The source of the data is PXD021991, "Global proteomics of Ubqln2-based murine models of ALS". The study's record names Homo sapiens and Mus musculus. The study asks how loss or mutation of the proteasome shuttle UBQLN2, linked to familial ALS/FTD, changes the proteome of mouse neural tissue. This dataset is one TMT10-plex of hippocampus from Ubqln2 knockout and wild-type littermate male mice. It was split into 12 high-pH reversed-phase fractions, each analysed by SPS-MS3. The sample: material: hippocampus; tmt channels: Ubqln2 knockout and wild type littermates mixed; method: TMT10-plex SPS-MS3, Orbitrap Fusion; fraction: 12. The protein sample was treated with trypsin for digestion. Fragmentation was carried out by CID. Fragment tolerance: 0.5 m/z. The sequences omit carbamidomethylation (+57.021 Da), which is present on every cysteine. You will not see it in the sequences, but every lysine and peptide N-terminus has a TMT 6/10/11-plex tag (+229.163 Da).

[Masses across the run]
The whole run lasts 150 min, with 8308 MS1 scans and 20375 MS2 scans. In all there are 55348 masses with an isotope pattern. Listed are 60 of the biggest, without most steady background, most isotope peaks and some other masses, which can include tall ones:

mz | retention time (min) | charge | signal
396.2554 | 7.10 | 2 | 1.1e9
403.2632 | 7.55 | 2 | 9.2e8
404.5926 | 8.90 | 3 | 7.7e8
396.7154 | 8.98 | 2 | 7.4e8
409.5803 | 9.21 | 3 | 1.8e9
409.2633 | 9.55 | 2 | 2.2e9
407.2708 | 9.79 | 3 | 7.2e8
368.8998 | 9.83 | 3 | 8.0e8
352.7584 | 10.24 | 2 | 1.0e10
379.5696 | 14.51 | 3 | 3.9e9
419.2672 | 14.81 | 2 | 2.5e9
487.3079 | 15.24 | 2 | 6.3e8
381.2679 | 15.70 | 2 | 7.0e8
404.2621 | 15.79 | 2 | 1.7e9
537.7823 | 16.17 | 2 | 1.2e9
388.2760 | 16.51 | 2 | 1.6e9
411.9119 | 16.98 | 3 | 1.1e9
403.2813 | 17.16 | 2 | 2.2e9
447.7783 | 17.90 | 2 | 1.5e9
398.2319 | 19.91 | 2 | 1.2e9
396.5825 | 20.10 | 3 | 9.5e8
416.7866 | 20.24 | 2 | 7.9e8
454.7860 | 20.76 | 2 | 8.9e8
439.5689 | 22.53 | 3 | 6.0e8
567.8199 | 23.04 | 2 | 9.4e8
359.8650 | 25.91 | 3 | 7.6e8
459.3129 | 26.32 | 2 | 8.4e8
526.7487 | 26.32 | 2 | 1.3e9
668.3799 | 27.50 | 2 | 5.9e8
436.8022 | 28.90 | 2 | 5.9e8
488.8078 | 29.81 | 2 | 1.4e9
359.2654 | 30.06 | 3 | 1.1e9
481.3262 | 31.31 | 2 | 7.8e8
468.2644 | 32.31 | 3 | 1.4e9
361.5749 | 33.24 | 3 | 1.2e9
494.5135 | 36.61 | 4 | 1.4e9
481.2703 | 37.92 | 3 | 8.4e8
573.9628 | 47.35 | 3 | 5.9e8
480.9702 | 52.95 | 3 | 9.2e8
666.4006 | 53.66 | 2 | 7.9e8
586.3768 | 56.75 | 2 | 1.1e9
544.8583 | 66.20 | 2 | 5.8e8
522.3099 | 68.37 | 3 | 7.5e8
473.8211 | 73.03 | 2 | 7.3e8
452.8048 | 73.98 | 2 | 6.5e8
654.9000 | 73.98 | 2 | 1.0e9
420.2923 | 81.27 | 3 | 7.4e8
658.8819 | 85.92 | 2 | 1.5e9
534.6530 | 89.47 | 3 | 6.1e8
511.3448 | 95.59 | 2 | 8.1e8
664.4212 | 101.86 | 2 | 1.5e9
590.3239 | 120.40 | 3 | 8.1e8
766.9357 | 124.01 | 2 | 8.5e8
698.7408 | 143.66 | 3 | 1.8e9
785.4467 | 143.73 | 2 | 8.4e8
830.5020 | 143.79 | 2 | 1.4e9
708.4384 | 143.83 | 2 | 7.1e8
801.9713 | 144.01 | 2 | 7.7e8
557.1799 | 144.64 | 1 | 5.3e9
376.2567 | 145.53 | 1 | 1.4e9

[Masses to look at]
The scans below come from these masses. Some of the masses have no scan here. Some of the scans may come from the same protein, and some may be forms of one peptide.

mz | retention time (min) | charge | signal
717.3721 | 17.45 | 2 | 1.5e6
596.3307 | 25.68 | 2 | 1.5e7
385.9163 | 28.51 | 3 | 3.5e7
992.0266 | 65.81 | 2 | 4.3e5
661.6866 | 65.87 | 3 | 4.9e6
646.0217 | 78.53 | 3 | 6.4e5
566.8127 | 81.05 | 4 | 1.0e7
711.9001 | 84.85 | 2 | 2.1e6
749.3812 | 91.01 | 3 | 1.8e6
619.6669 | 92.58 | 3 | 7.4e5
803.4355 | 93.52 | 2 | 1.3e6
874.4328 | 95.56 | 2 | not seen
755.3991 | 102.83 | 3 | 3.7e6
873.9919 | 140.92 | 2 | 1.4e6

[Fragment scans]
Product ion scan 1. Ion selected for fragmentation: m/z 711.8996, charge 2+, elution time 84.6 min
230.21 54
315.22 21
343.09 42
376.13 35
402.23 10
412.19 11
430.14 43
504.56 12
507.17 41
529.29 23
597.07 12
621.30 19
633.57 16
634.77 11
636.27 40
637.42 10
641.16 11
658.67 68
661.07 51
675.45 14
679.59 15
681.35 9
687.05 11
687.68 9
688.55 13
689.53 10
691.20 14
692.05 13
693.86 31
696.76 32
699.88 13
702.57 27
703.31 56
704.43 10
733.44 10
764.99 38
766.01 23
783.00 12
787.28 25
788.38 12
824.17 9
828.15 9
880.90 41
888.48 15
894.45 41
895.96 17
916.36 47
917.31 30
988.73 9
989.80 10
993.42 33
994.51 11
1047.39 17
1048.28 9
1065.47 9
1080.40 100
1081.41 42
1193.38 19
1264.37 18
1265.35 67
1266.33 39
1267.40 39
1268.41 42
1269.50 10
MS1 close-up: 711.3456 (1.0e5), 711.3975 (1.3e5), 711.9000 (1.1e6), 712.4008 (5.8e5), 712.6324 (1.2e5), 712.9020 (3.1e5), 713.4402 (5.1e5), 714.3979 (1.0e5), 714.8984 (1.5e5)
Putative IDs:
1. LSVEEEMK: 99%
Fragment annotation:
230.21 54 ?
315.22 21 a1+
343.09 42 b1+
376.13 35 y1+
402.23 10 a2+
412.19 11 b2-H2O+
430.14 43 b2+
504.56 12 ?
507.17 41 y2+
529.29 23 b3+
597.07 12 ?
621.30 19 ?
633.57 16 ?
634.77 11 ?
636.27 40 y3+
637.42 10 y3+ M+1
641.16 11 ?
658.67 68 ?
661.07 51 ?
675.45 14 ?
679.59 15 ?
681.35 9 ?
687.05 11 ?
687.68 9 ?
688.55 13 ?
689.53 10 ?
691.20 14 ?
692.05 13 ?
693.86 31 ?
696.76 32 ?
699.88 13 ?
702.57 27 ?
703.31 56 p-H2O++
704.43 10 ?
733.44 10 ?
764.99 38 ?
766.01 23 ?
783.00 12 ?
787.28 25 b5+
788.38 12 b5+ M+1
824.17 9 ?
828.15 9 ?
880.90 41 ?
888.48 15 ?
894.45 41 y5+
895.96 17 ?
916.36 47 b6+
917.31 30 b6+ M+1
988.73 9 ?
989.80 10 ?
993.42 33 y6+
994.51 11 y6+ M+1
1047.39 17 b7+
1048.28 9 b7+ M+1
1065.47 9 ?
1080.40 100 y7+
1081.41 42 y7+ M+1
1193.38 19 ?
1264.37 18 ?
1265.35 67 ?
1266.33 39 ?
1267.40 39 ?
1268.41 42 ?
1269.50 10 ?

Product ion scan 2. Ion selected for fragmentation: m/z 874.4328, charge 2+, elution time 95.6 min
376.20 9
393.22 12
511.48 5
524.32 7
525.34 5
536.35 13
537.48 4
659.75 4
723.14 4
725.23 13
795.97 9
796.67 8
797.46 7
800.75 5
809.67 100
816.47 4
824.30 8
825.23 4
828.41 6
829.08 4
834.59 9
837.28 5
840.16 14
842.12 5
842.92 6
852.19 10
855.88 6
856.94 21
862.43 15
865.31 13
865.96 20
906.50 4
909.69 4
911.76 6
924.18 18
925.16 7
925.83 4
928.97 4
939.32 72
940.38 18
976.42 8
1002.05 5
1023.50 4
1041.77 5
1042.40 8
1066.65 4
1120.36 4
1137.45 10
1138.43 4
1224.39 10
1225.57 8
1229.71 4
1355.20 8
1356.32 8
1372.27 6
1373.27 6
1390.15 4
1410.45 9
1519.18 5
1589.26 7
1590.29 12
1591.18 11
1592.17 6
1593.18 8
Putative IDs:
1. YMSNVDSWCK: 99%
Fragment annotation:
376.20 9 y1+
393.22 12 b1+
511.48 5 ?
524.32 7 b2+
525.34 5 ?
536.35 13 y2+
537.48 4 y2+ M+1
659.75 4 ?
723.14 4 ?
725.23 13 b4+
795.97 9 ?
796.67 8 ?
797.46 7 ?
800.75 5 ?
809.67 100 y4+
816.47 4 ?
824.30 8 b5+
825.23 4 b5+ M+1
828.41 6 ?
829.08 4 ?
834.59 9 ?
837.28 5 ?
840.16 14 ?
842.12 5 ?
842.92 6 ?
852.19 10 ?
855.88 6 ?
856.94 21 ?
862.43 15 ?
865.31 13 p-H2O++
865.96 20 ?
906.50 4 ?
909.69 4 ?
911.76 6 ?
924.18 18 y5+
925.16 7 y5+ M+1
925.83 4 ?
928.97 4 ?
939.32 72 b6+
940.38 18 b6+ M+1
976.42 8 ?
1002.05 5 ?
1023.50 4 y6+
1041.77 5 ?
1042.40 8 ?
1066.65 4 ?
1120.36 4 y7-NH3+
1137.45 10 y7+
1138.43 4 y7+ M+1
1224.39 10 y8+
1225.57 8 y8+ M+1
1229.71 4 ?
1355.20 8 ?
1356.32 8 ?
1372.27 6 ?
1373.27 6 ?
1390.15 4 ?
1410.45 9 ?
1519.18 5 ?
1589.26 7 ?
1590.29 12 ?
1591.18 11 ?
1592.17 6 ?
1593.18 8 ?

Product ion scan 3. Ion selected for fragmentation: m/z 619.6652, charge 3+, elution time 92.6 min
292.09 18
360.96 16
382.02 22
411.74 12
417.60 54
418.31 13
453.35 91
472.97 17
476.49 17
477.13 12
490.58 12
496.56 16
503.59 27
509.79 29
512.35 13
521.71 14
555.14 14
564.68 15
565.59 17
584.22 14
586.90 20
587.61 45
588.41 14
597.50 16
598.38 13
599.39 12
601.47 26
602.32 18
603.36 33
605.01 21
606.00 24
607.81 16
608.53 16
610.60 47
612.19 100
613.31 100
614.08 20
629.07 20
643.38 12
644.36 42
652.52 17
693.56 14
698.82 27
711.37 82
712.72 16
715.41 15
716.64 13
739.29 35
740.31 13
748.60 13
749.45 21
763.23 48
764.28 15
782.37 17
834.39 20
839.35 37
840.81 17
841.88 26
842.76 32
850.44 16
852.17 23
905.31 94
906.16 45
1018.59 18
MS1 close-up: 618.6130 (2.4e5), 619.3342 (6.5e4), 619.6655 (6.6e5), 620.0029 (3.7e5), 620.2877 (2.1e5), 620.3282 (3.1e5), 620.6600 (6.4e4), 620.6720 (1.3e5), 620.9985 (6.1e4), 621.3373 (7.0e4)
Putative IDs:
1. TMTSLAALQVGGHGER: 99%
Fragment annotation:
292.09 18 ?
360.96 16 y3+
382.02 22 ?
411.74 12 ?
417.60 54 ?
418.31 13 ?
453.35 91 ?
472.97 17 ?
476.49 17 ?
477.13 12 ?
490.58 12 ?
496.56 16 ?
503.59 27 ?
509.79 29 b8++ or y15+++
512.35 13 y10++
521.71 14 ?
555.14 14 y5+
564.68 15 ?
565.59 17 ?
584.22 14 ?
586.90 20 ?
587.61 45 ?
588.41 14 ?
597.50 16 ?
598.38 13 ?
599.39 12 ?
601.47 26 ?
602.32 18 ?
603.36 33 ?
605.01 21 ?
606.00 24 ?
607.81 16 ?
608.53 16 ?
610.60 47 ?
612.19 100 y6+
613.31 100 ?
614.08 20 ?
629.07 20 ?
643.38 12 ?
644.36 42 ?
652.52 17 ?
693.56 14 ?
698.82 27 ?
711.37 82 y7+
712.72 16 ?
715.41 15 ?
716.64 13 ?
739.29 35 ?
740.31 13 ?
748.60 13 ?
749.45 21 ?
763.23 48 b5+
764.28 15 b5+ M+1
782.37 17 ?
834.39 20 b6+
839.35 37 y8+
840.81 17 ?
841.88 26 b15++
842.76 32 ?
850.44 16 ?
852.17 23 ?
905.31 94 b7+
906.16 45 b7+ M+1
1018.59 18 b8+

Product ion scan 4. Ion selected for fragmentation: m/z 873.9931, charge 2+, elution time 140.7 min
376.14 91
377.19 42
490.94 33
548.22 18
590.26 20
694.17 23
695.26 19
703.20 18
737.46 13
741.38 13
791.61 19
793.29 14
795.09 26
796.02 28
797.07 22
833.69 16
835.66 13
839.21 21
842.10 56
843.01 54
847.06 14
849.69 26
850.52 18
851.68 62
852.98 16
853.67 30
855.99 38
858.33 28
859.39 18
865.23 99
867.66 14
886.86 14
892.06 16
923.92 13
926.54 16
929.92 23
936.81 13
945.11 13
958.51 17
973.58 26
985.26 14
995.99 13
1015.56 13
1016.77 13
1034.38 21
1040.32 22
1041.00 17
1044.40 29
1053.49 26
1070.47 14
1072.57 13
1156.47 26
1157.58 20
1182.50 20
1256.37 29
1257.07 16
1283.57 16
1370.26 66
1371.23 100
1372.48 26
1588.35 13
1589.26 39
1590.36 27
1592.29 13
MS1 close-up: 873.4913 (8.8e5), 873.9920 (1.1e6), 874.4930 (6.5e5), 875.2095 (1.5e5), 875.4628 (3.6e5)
Putative IDs:
1. FSTETTFLVDK via the M+1 peak: 55%
2. FSGPNNTPLVDK: 25%
3. another sequence or form: 20%
More than one sequence is compatible with the scan.
Fragment annotation (top candidate):
376.14 91 y1+
377.19 42 ?
490.94 33 y2+
548.22 18 ?
590.26 20 y3+
694.17 23 b4+
695.26 19 ?
703.20 18 y4+
737.46 13 ?
741.38 13 ?
791.61 19 ?
793.29 14 ?
795.09 26 b5+
796.02 28 ?
797.07 22 ?
833.69 16 ?
835.66 13 ?
839.21 21 ?
842.10 56 ?
843.01 54 ?
847.06 14 ?
849.69 26 ?
850.52 18 ?
851.68 62 ?
852.98 16 ?
853.67 30 ?
855.99 38 ?
858.33 28 ?
859.39 18 ?
865.23 99 p-NH3++
867.66 14 ?
886.86 14 ?
892.06 16 ?
923.92 13 ?
926.54 16 ?
929.92 23 ?
936.81 13 ?
945.11 13 ?
958.51 17 ?
973.58 26 ?
985.26 14 ?
995.99 13 ?
1015.56 13 ?
1016.77 13 ?
1034.38 21 y7-H2O+
1040.32 22 ?
1041.00 17 ?
1044.40 29 ?
1053.49 26 ?
1070.47 14 ?
1072.57 13 ?
1156.47 26 b8+
1157.58 20 b8+ M+1
1182.50 20 ?
1256.37 29 ?
1257.07 16 ?
1283.57 16 ?
1370.26 66 ?
1371.23 100 ?
1372.48 26 ?
1588.35 13 ?
1589.26 39 ?
1590.36 27 ?
1592.29 13 ?

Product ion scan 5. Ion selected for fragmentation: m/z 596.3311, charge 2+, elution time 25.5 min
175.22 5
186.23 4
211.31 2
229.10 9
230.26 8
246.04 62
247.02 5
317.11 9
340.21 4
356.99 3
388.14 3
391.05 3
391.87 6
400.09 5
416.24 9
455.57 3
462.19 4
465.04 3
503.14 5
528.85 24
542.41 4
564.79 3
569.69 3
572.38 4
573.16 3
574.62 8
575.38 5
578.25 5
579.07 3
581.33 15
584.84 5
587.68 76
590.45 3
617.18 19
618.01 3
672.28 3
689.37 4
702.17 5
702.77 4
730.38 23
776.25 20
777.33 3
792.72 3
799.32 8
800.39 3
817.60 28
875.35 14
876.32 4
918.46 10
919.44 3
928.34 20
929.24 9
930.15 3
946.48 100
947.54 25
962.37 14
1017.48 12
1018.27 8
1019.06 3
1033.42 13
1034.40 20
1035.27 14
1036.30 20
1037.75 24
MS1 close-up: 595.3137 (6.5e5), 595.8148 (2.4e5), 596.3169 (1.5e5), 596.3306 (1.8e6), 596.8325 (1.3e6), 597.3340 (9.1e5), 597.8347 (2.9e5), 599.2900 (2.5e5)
Putative IDs:
1. SVSNLSEAR: 99%
Fragment annotation:
175.22 5 ?
186.23 4 ?
211.31 2 ?
229.10 9 y2-NH3+
230.26 8 ?
246.04 62 y2+
247.02 5 ?
317.11 9 b1+
340.21 4 ?
356.99 3 ?
388.14 3 a2+
391.05 3 ?
391.87 6 ?
400.09 5 ?
416.24 9 b2+
455.57 3 ?
462.19 4 y4+
465.04 3 ?
503.14 5 b3+
528.85 24 ?
542.41 4 ?
564.79 3 ?
569.69 3 ?
572.38 4 ?
573.16 3 ?
574.62 8 ?
575.38 5 ?
578.25 5 ?
579.07 3 ?
581.33 15 ?
584.84 5 ?
587.68 76 p-H2O++
590.45 3 ?
617.18 19 b4+
618.01 3 b4+ M+1
672.28 3 y6-NH3+
689.37 4 y6+
702.17 5 ?
702.77 4 ?
730.38 23 b5+
776.25 20 y7+
777.33 3 y7+ M+1
792.72 3 ?
799.32 8 b6-H2O+
800.39 3 ?
817.60 28 ?
875.35 14 y8+
876.32 4 y8+ M+1
918.46 10 a7+
919.44 3 ?
928.34 20 b7-H2O+
929.24 9 b7-H2O+ M+1
930.15 3 ?
946.48 100 b7+
947.54 25 b7+ M+1
962.37 14 ?
1017.48 12 b8+
1018.27 8 ?
1019.06 3 ?
1033.42 13 ?
1034.40 20 ?
1035.27 14 ?
1036.30 20 ?
1037.75 24 ?

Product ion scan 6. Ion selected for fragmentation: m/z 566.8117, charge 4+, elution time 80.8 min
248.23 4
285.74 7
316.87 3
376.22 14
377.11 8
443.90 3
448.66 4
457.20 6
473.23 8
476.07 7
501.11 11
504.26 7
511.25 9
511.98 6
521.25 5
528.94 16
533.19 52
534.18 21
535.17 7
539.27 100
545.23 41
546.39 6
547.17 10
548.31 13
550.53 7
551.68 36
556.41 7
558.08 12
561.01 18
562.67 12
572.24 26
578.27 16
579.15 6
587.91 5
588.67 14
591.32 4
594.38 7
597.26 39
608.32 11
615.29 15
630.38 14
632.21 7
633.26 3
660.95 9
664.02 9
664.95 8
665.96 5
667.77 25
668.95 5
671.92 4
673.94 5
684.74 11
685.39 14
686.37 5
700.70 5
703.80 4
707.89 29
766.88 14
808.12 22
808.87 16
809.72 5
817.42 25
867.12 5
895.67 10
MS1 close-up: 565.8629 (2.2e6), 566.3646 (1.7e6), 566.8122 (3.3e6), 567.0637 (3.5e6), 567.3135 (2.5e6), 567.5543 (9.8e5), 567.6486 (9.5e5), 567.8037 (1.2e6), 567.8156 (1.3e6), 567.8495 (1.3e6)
Putative IDs: no confident match

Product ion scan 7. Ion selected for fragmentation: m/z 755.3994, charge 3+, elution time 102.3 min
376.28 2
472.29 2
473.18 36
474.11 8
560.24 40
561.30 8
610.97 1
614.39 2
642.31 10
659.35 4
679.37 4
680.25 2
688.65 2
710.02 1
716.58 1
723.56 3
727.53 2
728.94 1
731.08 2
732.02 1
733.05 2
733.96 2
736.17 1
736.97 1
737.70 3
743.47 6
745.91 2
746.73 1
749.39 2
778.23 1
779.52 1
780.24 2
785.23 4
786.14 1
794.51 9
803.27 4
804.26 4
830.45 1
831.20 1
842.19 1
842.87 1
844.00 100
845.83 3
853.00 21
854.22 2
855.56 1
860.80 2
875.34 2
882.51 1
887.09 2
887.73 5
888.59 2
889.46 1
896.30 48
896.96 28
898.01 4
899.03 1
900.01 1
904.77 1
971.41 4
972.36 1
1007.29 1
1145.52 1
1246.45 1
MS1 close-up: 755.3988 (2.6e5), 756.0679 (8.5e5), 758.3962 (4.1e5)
Putative IDs:
1. QNAEIWSSTEETVSPK: 99%
Fragment annotation:
376.28 2 y1+
472.29 2 b2+
473.18 36 y2+
474.11 8 y2+ M+1
560.24 40 y3+
561.30 8 y3+ M+1
610.97 1 ?
614.39 2 ?
642.31 10 y4-NH3+
659.35 4 y4+
679.37 4 b10-H2O++
680.25 2 ?
688.65 2 ?
710.02 1 ?
716.58 1 ?
723.56 3 ?
727.53 2 ?
728.94 1 ?
731.08 2 ?
732.02 1 ?
733.05 2 ?
733.96 2 ?
736.17 1 ?
736.97 1 ?
737.70 3 ?
743.47 6 ?
745.91 2 ?
746.73 1 ?
749.39 2 ?
778.23 1 ?
779.52 1 ?
780.24 2 ?
785.23 4 b5+
786.14 1 b5+ M+1
794.51 9 b12-H2O++
803.27 4 b12++
804.26 4 ?
830.45 1 ?
831.20 1 ?
842.19 1 ?
842.87 1 ?
844.00 100 b13-H2O++
845.83 3 ?
853.00 21 b13++
854.22 2 ?
855.56 1 ?
860.80 2 ?
875.34 2 ?
882.51 1 ?
887.09 2 ?
887.73 5 ?
888.59 2 ?
889.46 1 ?
896.30 48 b14++
896.96 28 y14++
898.01 4 ?
899.03 1 ?
900.01 1 ?
904.77 1 ?
971.41 4 b6+
972.36 1 b6+ M+1
1007.29 1 ?
1145.52 1 ?
1246.45 1 ?

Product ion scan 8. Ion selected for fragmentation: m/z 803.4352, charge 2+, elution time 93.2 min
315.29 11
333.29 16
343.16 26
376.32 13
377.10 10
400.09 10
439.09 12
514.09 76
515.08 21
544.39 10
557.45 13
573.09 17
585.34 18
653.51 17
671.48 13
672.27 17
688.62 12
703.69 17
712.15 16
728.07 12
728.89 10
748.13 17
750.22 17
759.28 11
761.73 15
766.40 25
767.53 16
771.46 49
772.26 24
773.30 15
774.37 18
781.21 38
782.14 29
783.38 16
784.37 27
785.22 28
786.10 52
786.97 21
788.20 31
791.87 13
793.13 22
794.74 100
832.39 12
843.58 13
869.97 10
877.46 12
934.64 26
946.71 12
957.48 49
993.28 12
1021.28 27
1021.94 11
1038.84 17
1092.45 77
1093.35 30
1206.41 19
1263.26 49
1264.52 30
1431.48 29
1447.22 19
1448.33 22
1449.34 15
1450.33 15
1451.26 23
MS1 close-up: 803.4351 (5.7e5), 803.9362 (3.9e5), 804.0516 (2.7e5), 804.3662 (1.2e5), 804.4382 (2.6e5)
Putative IDs:
1. LGNPYCSPTLVR: 99%
Fragment annotation:
315.29 11 ?
333.29 16 ?
343.16 26 b1+
376.32 13 ?
377.10 10 ?
400.09 10 b2+
439.09 12 ?
514.09 76 b3+
515.08 21 b3+ M+1
544.39 10 ?
557.45 13 ?
573.09 17 ?
585.34 18 y5+
653.51 17 ?
671.48 13 ?
672.27 17 y6+
688.62 12 ?
703.69 17 ?
712.15 16 ?
728.07 12 ?
728.89 10 ?
748.13 17 ?
750.22 17 ?
759.28 11 ?
761.73 15 ?
766.40 25 ?
767.53 16 ?
771.46 49 ?
772.26 24 ?
773.30 15 ?
774.37 18 b5+
781.21 38 ?
782.14 29 ?
783.38 16 ?
784.37 27 ?
785.22 28 ?
786.10 52 ?
786.97 21 ?
788.20 31 ?
791.87 13 ?
793.13 22 ?
794.74 100 ?
832.39 12 y7+
843.58 13 ?
869.97 10 ?
877.46 12 ?
934.64 26 ?
946.71 12 ?
957.48 49 ?
993.28 12 ?
1021.28 27 b7+
1021.94 11 ?
1038.84 17 ?
1092.45 77 y9+
1093.35 30 y9+ M+1
1206.41 19 y10+
1263.26 49 y11+
1264.52 30 ?
1431.48 29 b11+
1447.22 19 ?
1448.33 22 ?
1449.34 15 ?
1450.33 15 ?
1451.26 23 ?

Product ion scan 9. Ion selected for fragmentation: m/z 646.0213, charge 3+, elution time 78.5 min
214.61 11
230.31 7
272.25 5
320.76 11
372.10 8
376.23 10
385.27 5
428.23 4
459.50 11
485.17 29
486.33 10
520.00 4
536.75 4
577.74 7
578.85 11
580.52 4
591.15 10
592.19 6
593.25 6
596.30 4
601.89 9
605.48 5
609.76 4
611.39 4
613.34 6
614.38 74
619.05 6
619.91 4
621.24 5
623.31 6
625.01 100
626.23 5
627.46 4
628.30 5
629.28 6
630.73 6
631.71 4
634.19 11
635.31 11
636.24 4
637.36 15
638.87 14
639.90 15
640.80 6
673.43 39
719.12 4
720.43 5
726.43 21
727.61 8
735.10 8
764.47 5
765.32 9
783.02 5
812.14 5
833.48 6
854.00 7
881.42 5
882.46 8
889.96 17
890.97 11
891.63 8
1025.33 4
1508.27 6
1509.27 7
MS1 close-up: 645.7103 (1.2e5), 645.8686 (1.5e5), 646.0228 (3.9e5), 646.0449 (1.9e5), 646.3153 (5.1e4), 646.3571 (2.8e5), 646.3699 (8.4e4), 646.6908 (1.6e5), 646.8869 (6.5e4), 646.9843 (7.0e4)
Putative IDs:
1. AAIPPPVYEEPDRPR: 99%
Fragment annotation:
214.61 11 y3++
230.31 7 ?
272.25 5 ?
320.76 11 y5++
372.10 8 b2+
376.23 10 ?
385.27 5 y6++
428.23 4 y3+
459.50 11 ?
485.17 29 b3+
486.33 10 b3+ M+1
520.00 4 ?
536.75 4 ?
577.74 7 ?
578.85 11 ?
580.52 4 y9++
591.15 10 ?
592.19 6 ?
593.25 6 ?
596.30 4 ?
601.89 9 ?
605.48 5 ?
609.76 4 ?
611.39 4 ?
613.34 6 ?
614.38 74 ?
619.05 6 ?
619.91 4 ?
621.24 5 ?
623.31 6 ?
625.01 100 ?
626.23 5 ?
627.46 4 ?
628.30 5 ?
629.28 6 y10++
630.73 6 ?
631.71 4 ?
634.19 11 ?
635.31 11 ?
636.24 4 ?
637.36 15 ?
638.87 14 ?
639.90 15 ?
640.80 6 ?
673.43 39 ?
719.12 4 ?
720.43 5 ?
726.43 21 y12++
727.61 8 ?
735.10 8 ?
764.47 5 ?
765.32 9 ?
783.02 5 y13++
812.14 5 ?
833.48 6 ?
854.00 7 ?
881.42 5 ?
882.46 8 ?
889.96 17 ?
890.97 11 ?
891.63 8 ?
1025.33 4 ?
1508.27 6 ?
1509.27 7 ?

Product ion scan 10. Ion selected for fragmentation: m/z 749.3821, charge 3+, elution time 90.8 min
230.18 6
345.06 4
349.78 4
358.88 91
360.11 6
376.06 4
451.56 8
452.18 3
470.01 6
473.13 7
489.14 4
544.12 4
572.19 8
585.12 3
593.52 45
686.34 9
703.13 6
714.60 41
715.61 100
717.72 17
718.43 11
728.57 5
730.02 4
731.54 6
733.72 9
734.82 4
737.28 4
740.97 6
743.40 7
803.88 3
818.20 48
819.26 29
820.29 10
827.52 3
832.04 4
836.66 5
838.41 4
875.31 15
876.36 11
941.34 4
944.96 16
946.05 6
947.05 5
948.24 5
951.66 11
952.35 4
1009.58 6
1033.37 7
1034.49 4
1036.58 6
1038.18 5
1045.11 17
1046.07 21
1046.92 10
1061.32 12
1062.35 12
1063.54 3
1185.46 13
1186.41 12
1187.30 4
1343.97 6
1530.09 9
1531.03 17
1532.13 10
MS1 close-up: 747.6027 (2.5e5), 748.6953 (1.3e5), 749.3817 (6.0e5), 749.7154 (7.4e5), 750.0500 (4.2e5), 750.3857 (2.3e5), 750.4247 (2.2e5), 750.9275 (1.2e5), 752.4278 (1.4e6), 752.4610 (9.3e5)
Putative IDs:
1. DGAVMDGWPGEADKPSR: 99%
Fragment annotation:
230.18 6 ?
345.06 4 b1+
349.78 4 ?
358.88 91 y3+ or y4++
360.11 6 ?
376.06 4 ?
451.56 8 y6++
452.18 3 ?
470.01 6 ?
473.13 7 b3+
489.14 4 ?
544.12 4 ?
572.19 8 b4+
585.12 3 ?
593.52 45 y9++
686.34 9 y10++
703.13 6 b5+
714.60 41 y11++
715.61 100 ?
717.72 17 ?
718.43 11 ?
728.57 5 ?
730.02 4 ?
731.54 6 ?
733.72 9 ?
734.82 4 ?
737.28 4 ?
740.97 6 ?
743.40 7 ?
803.88 3 ?
818.20 48 b6+
819.26 29 b6+ M+1
820.29 10 ?
827.52 3 ?
832.04 4 ?
836.66 5 ?
838.41 4 ?
875.31 15 b7+
876.36 11 ?
941.34 4 ?
944.96 16 b14++
946.05 6 ?
947.05 5 ?
948.24 5 ?
951.66 11 y16++
952.35 4 ?
1009.58 6 ?
1033.37 7 ?
1034.49 4 ?
1036.58 6 b16++
1038.18 5 ?
1045.11 17 ?
1046.07 21 ?
1046.92 10 ?
1061.32 12 b8+
1062.35 12 ?
1063.54 3 ?
1185.46 13 y9+
1186.41 12 y9+ M+1
1187.30 4 ?
1343.97 6 ?
1530.09 9 ?
1531.03 17 ?
1532.13 10 ?

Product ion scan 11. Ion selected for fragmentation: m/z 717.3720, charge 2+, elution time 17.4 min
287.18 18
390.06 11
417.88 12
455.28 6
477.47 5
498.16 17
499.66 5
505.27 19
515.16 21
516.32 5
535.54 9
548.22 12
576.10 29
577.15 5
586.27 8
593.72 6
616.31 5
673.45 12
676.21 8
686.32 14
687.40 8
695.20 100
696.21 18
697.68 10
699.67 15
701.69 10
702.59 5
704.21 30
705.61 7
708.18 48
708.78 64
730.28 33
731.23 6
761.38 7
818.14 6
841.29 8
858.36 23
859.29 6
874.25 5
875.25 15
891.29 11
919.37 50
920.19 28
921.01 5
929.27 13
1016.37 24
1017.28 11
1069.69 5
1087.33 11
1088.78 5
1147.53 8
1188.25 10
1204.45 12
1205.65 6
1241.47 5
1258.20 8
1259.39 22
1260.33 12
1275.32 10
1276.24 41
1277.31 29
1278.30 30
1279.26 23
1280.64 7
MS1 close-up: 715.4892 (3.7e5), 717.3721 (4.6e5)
Putative IDs:
1. GMSAQGGTPATAR: 99%
Fragment annotation:
287.18 18 b1+
390.06 11 a2+
417.88 12 ?
455.28 6 ?
477.47 5 ?
498.16 17 y5-NH3+
499.66 5 y11-H2O++
505.27 19 b3+
515.16 21 y5+
516.32 5 y5+ M+1
535.54 9 ?
548.22 12 a4+
576.10 29 b4+
577.15 5 b4+ M+1
586.27 8 ?
593.72 6 ?
616.31 5 y6+
673.45 12 ?
676.21 8 a5+
686.32 14 b5-H2O+
687.40 8 b5-H2O+ M+1
695.20 100 ?
696.21 18 ?
697.68 10 ?
699.67 15 ?
701.69 10 ?
702.59 5 ?
704.21 30 b5+
705.61 7 ?
708.18 48 p-H2O++
708.78 64 ?
730.28 33 y8+
731.23 6 y8+ M+1
761.38 7 b6+
818.14 6 b7+
841.29 8 y9-NH3+
858.36 23 y9+
859.29 6 y9+ M+1
874.25 5 ?
875.25 15 ?
891.29 11 a8+
919.37 50 b8+
920.19 28 b8+ M+1
921.01 5 ?
929.27 13 y10+
1016.37 24 y11+ or b9+
1017.28 11 ?
1069.69 5 ?
1087.33 11 b10+
1088.78 5 ?
1147.53 8 y12+
1188.25 10 ?
1204.45 12 ?
1205.65 6 ?
1241.47 5 b12-H2O+
1258.20 8 ?
1259.39 22 b12+
1260.33 12 b12+ M+1
1275.32 10 ?
1276.24 41 ?
1277.31 29 ?
1278.30 30 ?
1279.26 23 ?
1280.64 7 ?

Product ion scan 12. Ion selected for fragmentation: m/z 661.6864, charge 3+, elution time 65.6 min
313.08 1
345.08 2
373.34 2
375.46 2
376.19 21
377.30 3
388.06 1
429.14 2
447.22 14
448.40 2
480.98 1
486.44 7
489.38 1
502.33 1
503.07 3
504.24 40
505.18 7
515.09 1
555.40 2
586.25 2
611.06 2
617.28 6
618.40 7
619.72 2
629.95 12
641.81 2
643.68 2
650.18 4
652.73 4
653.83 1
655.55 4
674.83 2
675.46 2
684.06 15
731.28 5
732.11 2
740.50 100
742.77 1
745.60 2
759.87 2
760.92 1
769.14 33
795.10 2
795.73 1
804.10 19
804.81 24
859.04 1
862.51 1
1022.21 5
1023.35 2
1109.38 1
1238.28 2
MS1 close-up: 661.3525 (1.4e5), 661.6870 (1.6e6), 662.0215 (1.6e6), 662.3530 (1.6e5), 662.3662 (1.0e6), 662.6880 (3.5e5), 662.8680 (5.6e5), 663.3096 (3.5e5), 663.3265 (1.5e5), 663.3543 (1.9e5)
Putative IDs:
1. SATEGPSYSEQLGAK: 99%
Fragment annotation:
313.08 1 ?
345.08 2 ?
373.34 2 ?
375.46 2 ?
376.19 21 y1+
377.30 3 y1+ M+1
388.06 1 ?
429.14 2 ?
447.22 14 y2+
448.40 2 y2+ M+1
480.98 1 ?
486.44 7 ?
489.38 1 ?
502.33 1 ?
503.07 3 ?
504.24 40 y3+
505.18 7 y3+ M+1
515.09 1 ?
555.40 2 b9++
586.25 2 ?
611.06 2 ?
617.28 6 y4+
618.40 7 b4+
619.72 2 b10++
629.95 12 ?
641.81 2 ?
643.68 2 ?
650.18 4 ?
652.73 4 ?
653.83 1 ?
655.55 4 ?
674.83 2 ?
675.46 2 ?
684.06 15 b11++
731.28 5 b12-H2O++
732.11 2 ?
740.50 100 b12++
742.77 1 ?
745.60 2 ?
759.87 2 ?
760.92 1 ?
769.14 33 b13++
795.10 2 ?
795.73 1 ?
804.10 19 ?
804.81 24 b14++
859.04 1 ?
862.51 1 ?
1022.21 5 ?
1023.35 2 ?
1109.38 1 ?
1238.28 2 ?

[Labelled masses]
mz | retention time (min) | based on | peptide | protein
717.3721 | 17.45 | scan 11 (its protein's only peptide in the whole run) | GMSAQGGTPATAR | Nav3 (rests on one peptide)
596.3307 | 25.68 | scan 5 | SVSNLSEAR | CDKL5
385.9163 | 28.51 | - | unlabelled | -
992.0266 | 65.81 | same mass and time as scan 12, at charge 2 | SATEGPSYSEQLGAK | CDKL5
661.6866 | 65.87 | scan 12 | SATEGPSYSEQLGAK | CDKL5
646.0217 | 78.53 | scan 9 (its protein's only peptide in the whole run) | AAIPPPVYEEPDRPR | Rbm17 (rests on one peptide)
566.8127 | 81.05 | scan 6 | unlabelled | -
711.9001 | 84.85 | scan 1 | LSVEEEMK | Kctd8
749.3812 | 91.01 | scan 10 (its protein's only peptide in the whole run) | DGAVMDGWPGEADKPSR | Sgsm1 (rests on one peptide)
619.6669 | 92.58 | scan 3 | TMTSLAALQVGGHGER | Dgkz
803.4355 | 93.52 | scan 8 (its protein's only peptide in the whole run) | LGNPYCSPTLVR | Sh2d5 (rests on one peptide)
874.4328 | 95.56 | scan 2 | YMSNVDSWCK | Trio
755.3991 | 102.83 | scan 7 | QNAEIWSSTEETVSPK | Sorbs2
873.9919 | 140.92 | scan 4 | FSTETTFLVDK via the M+1 peak (uncertain) | -

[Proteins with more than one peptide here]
- Scans 5 and 12: 2 peptides of Cyclin-dependent kinase-like 5 (CDKL5, O76039, Homo sapiens). These scans cover residues 497-505 and 919-933 of its 960 residues.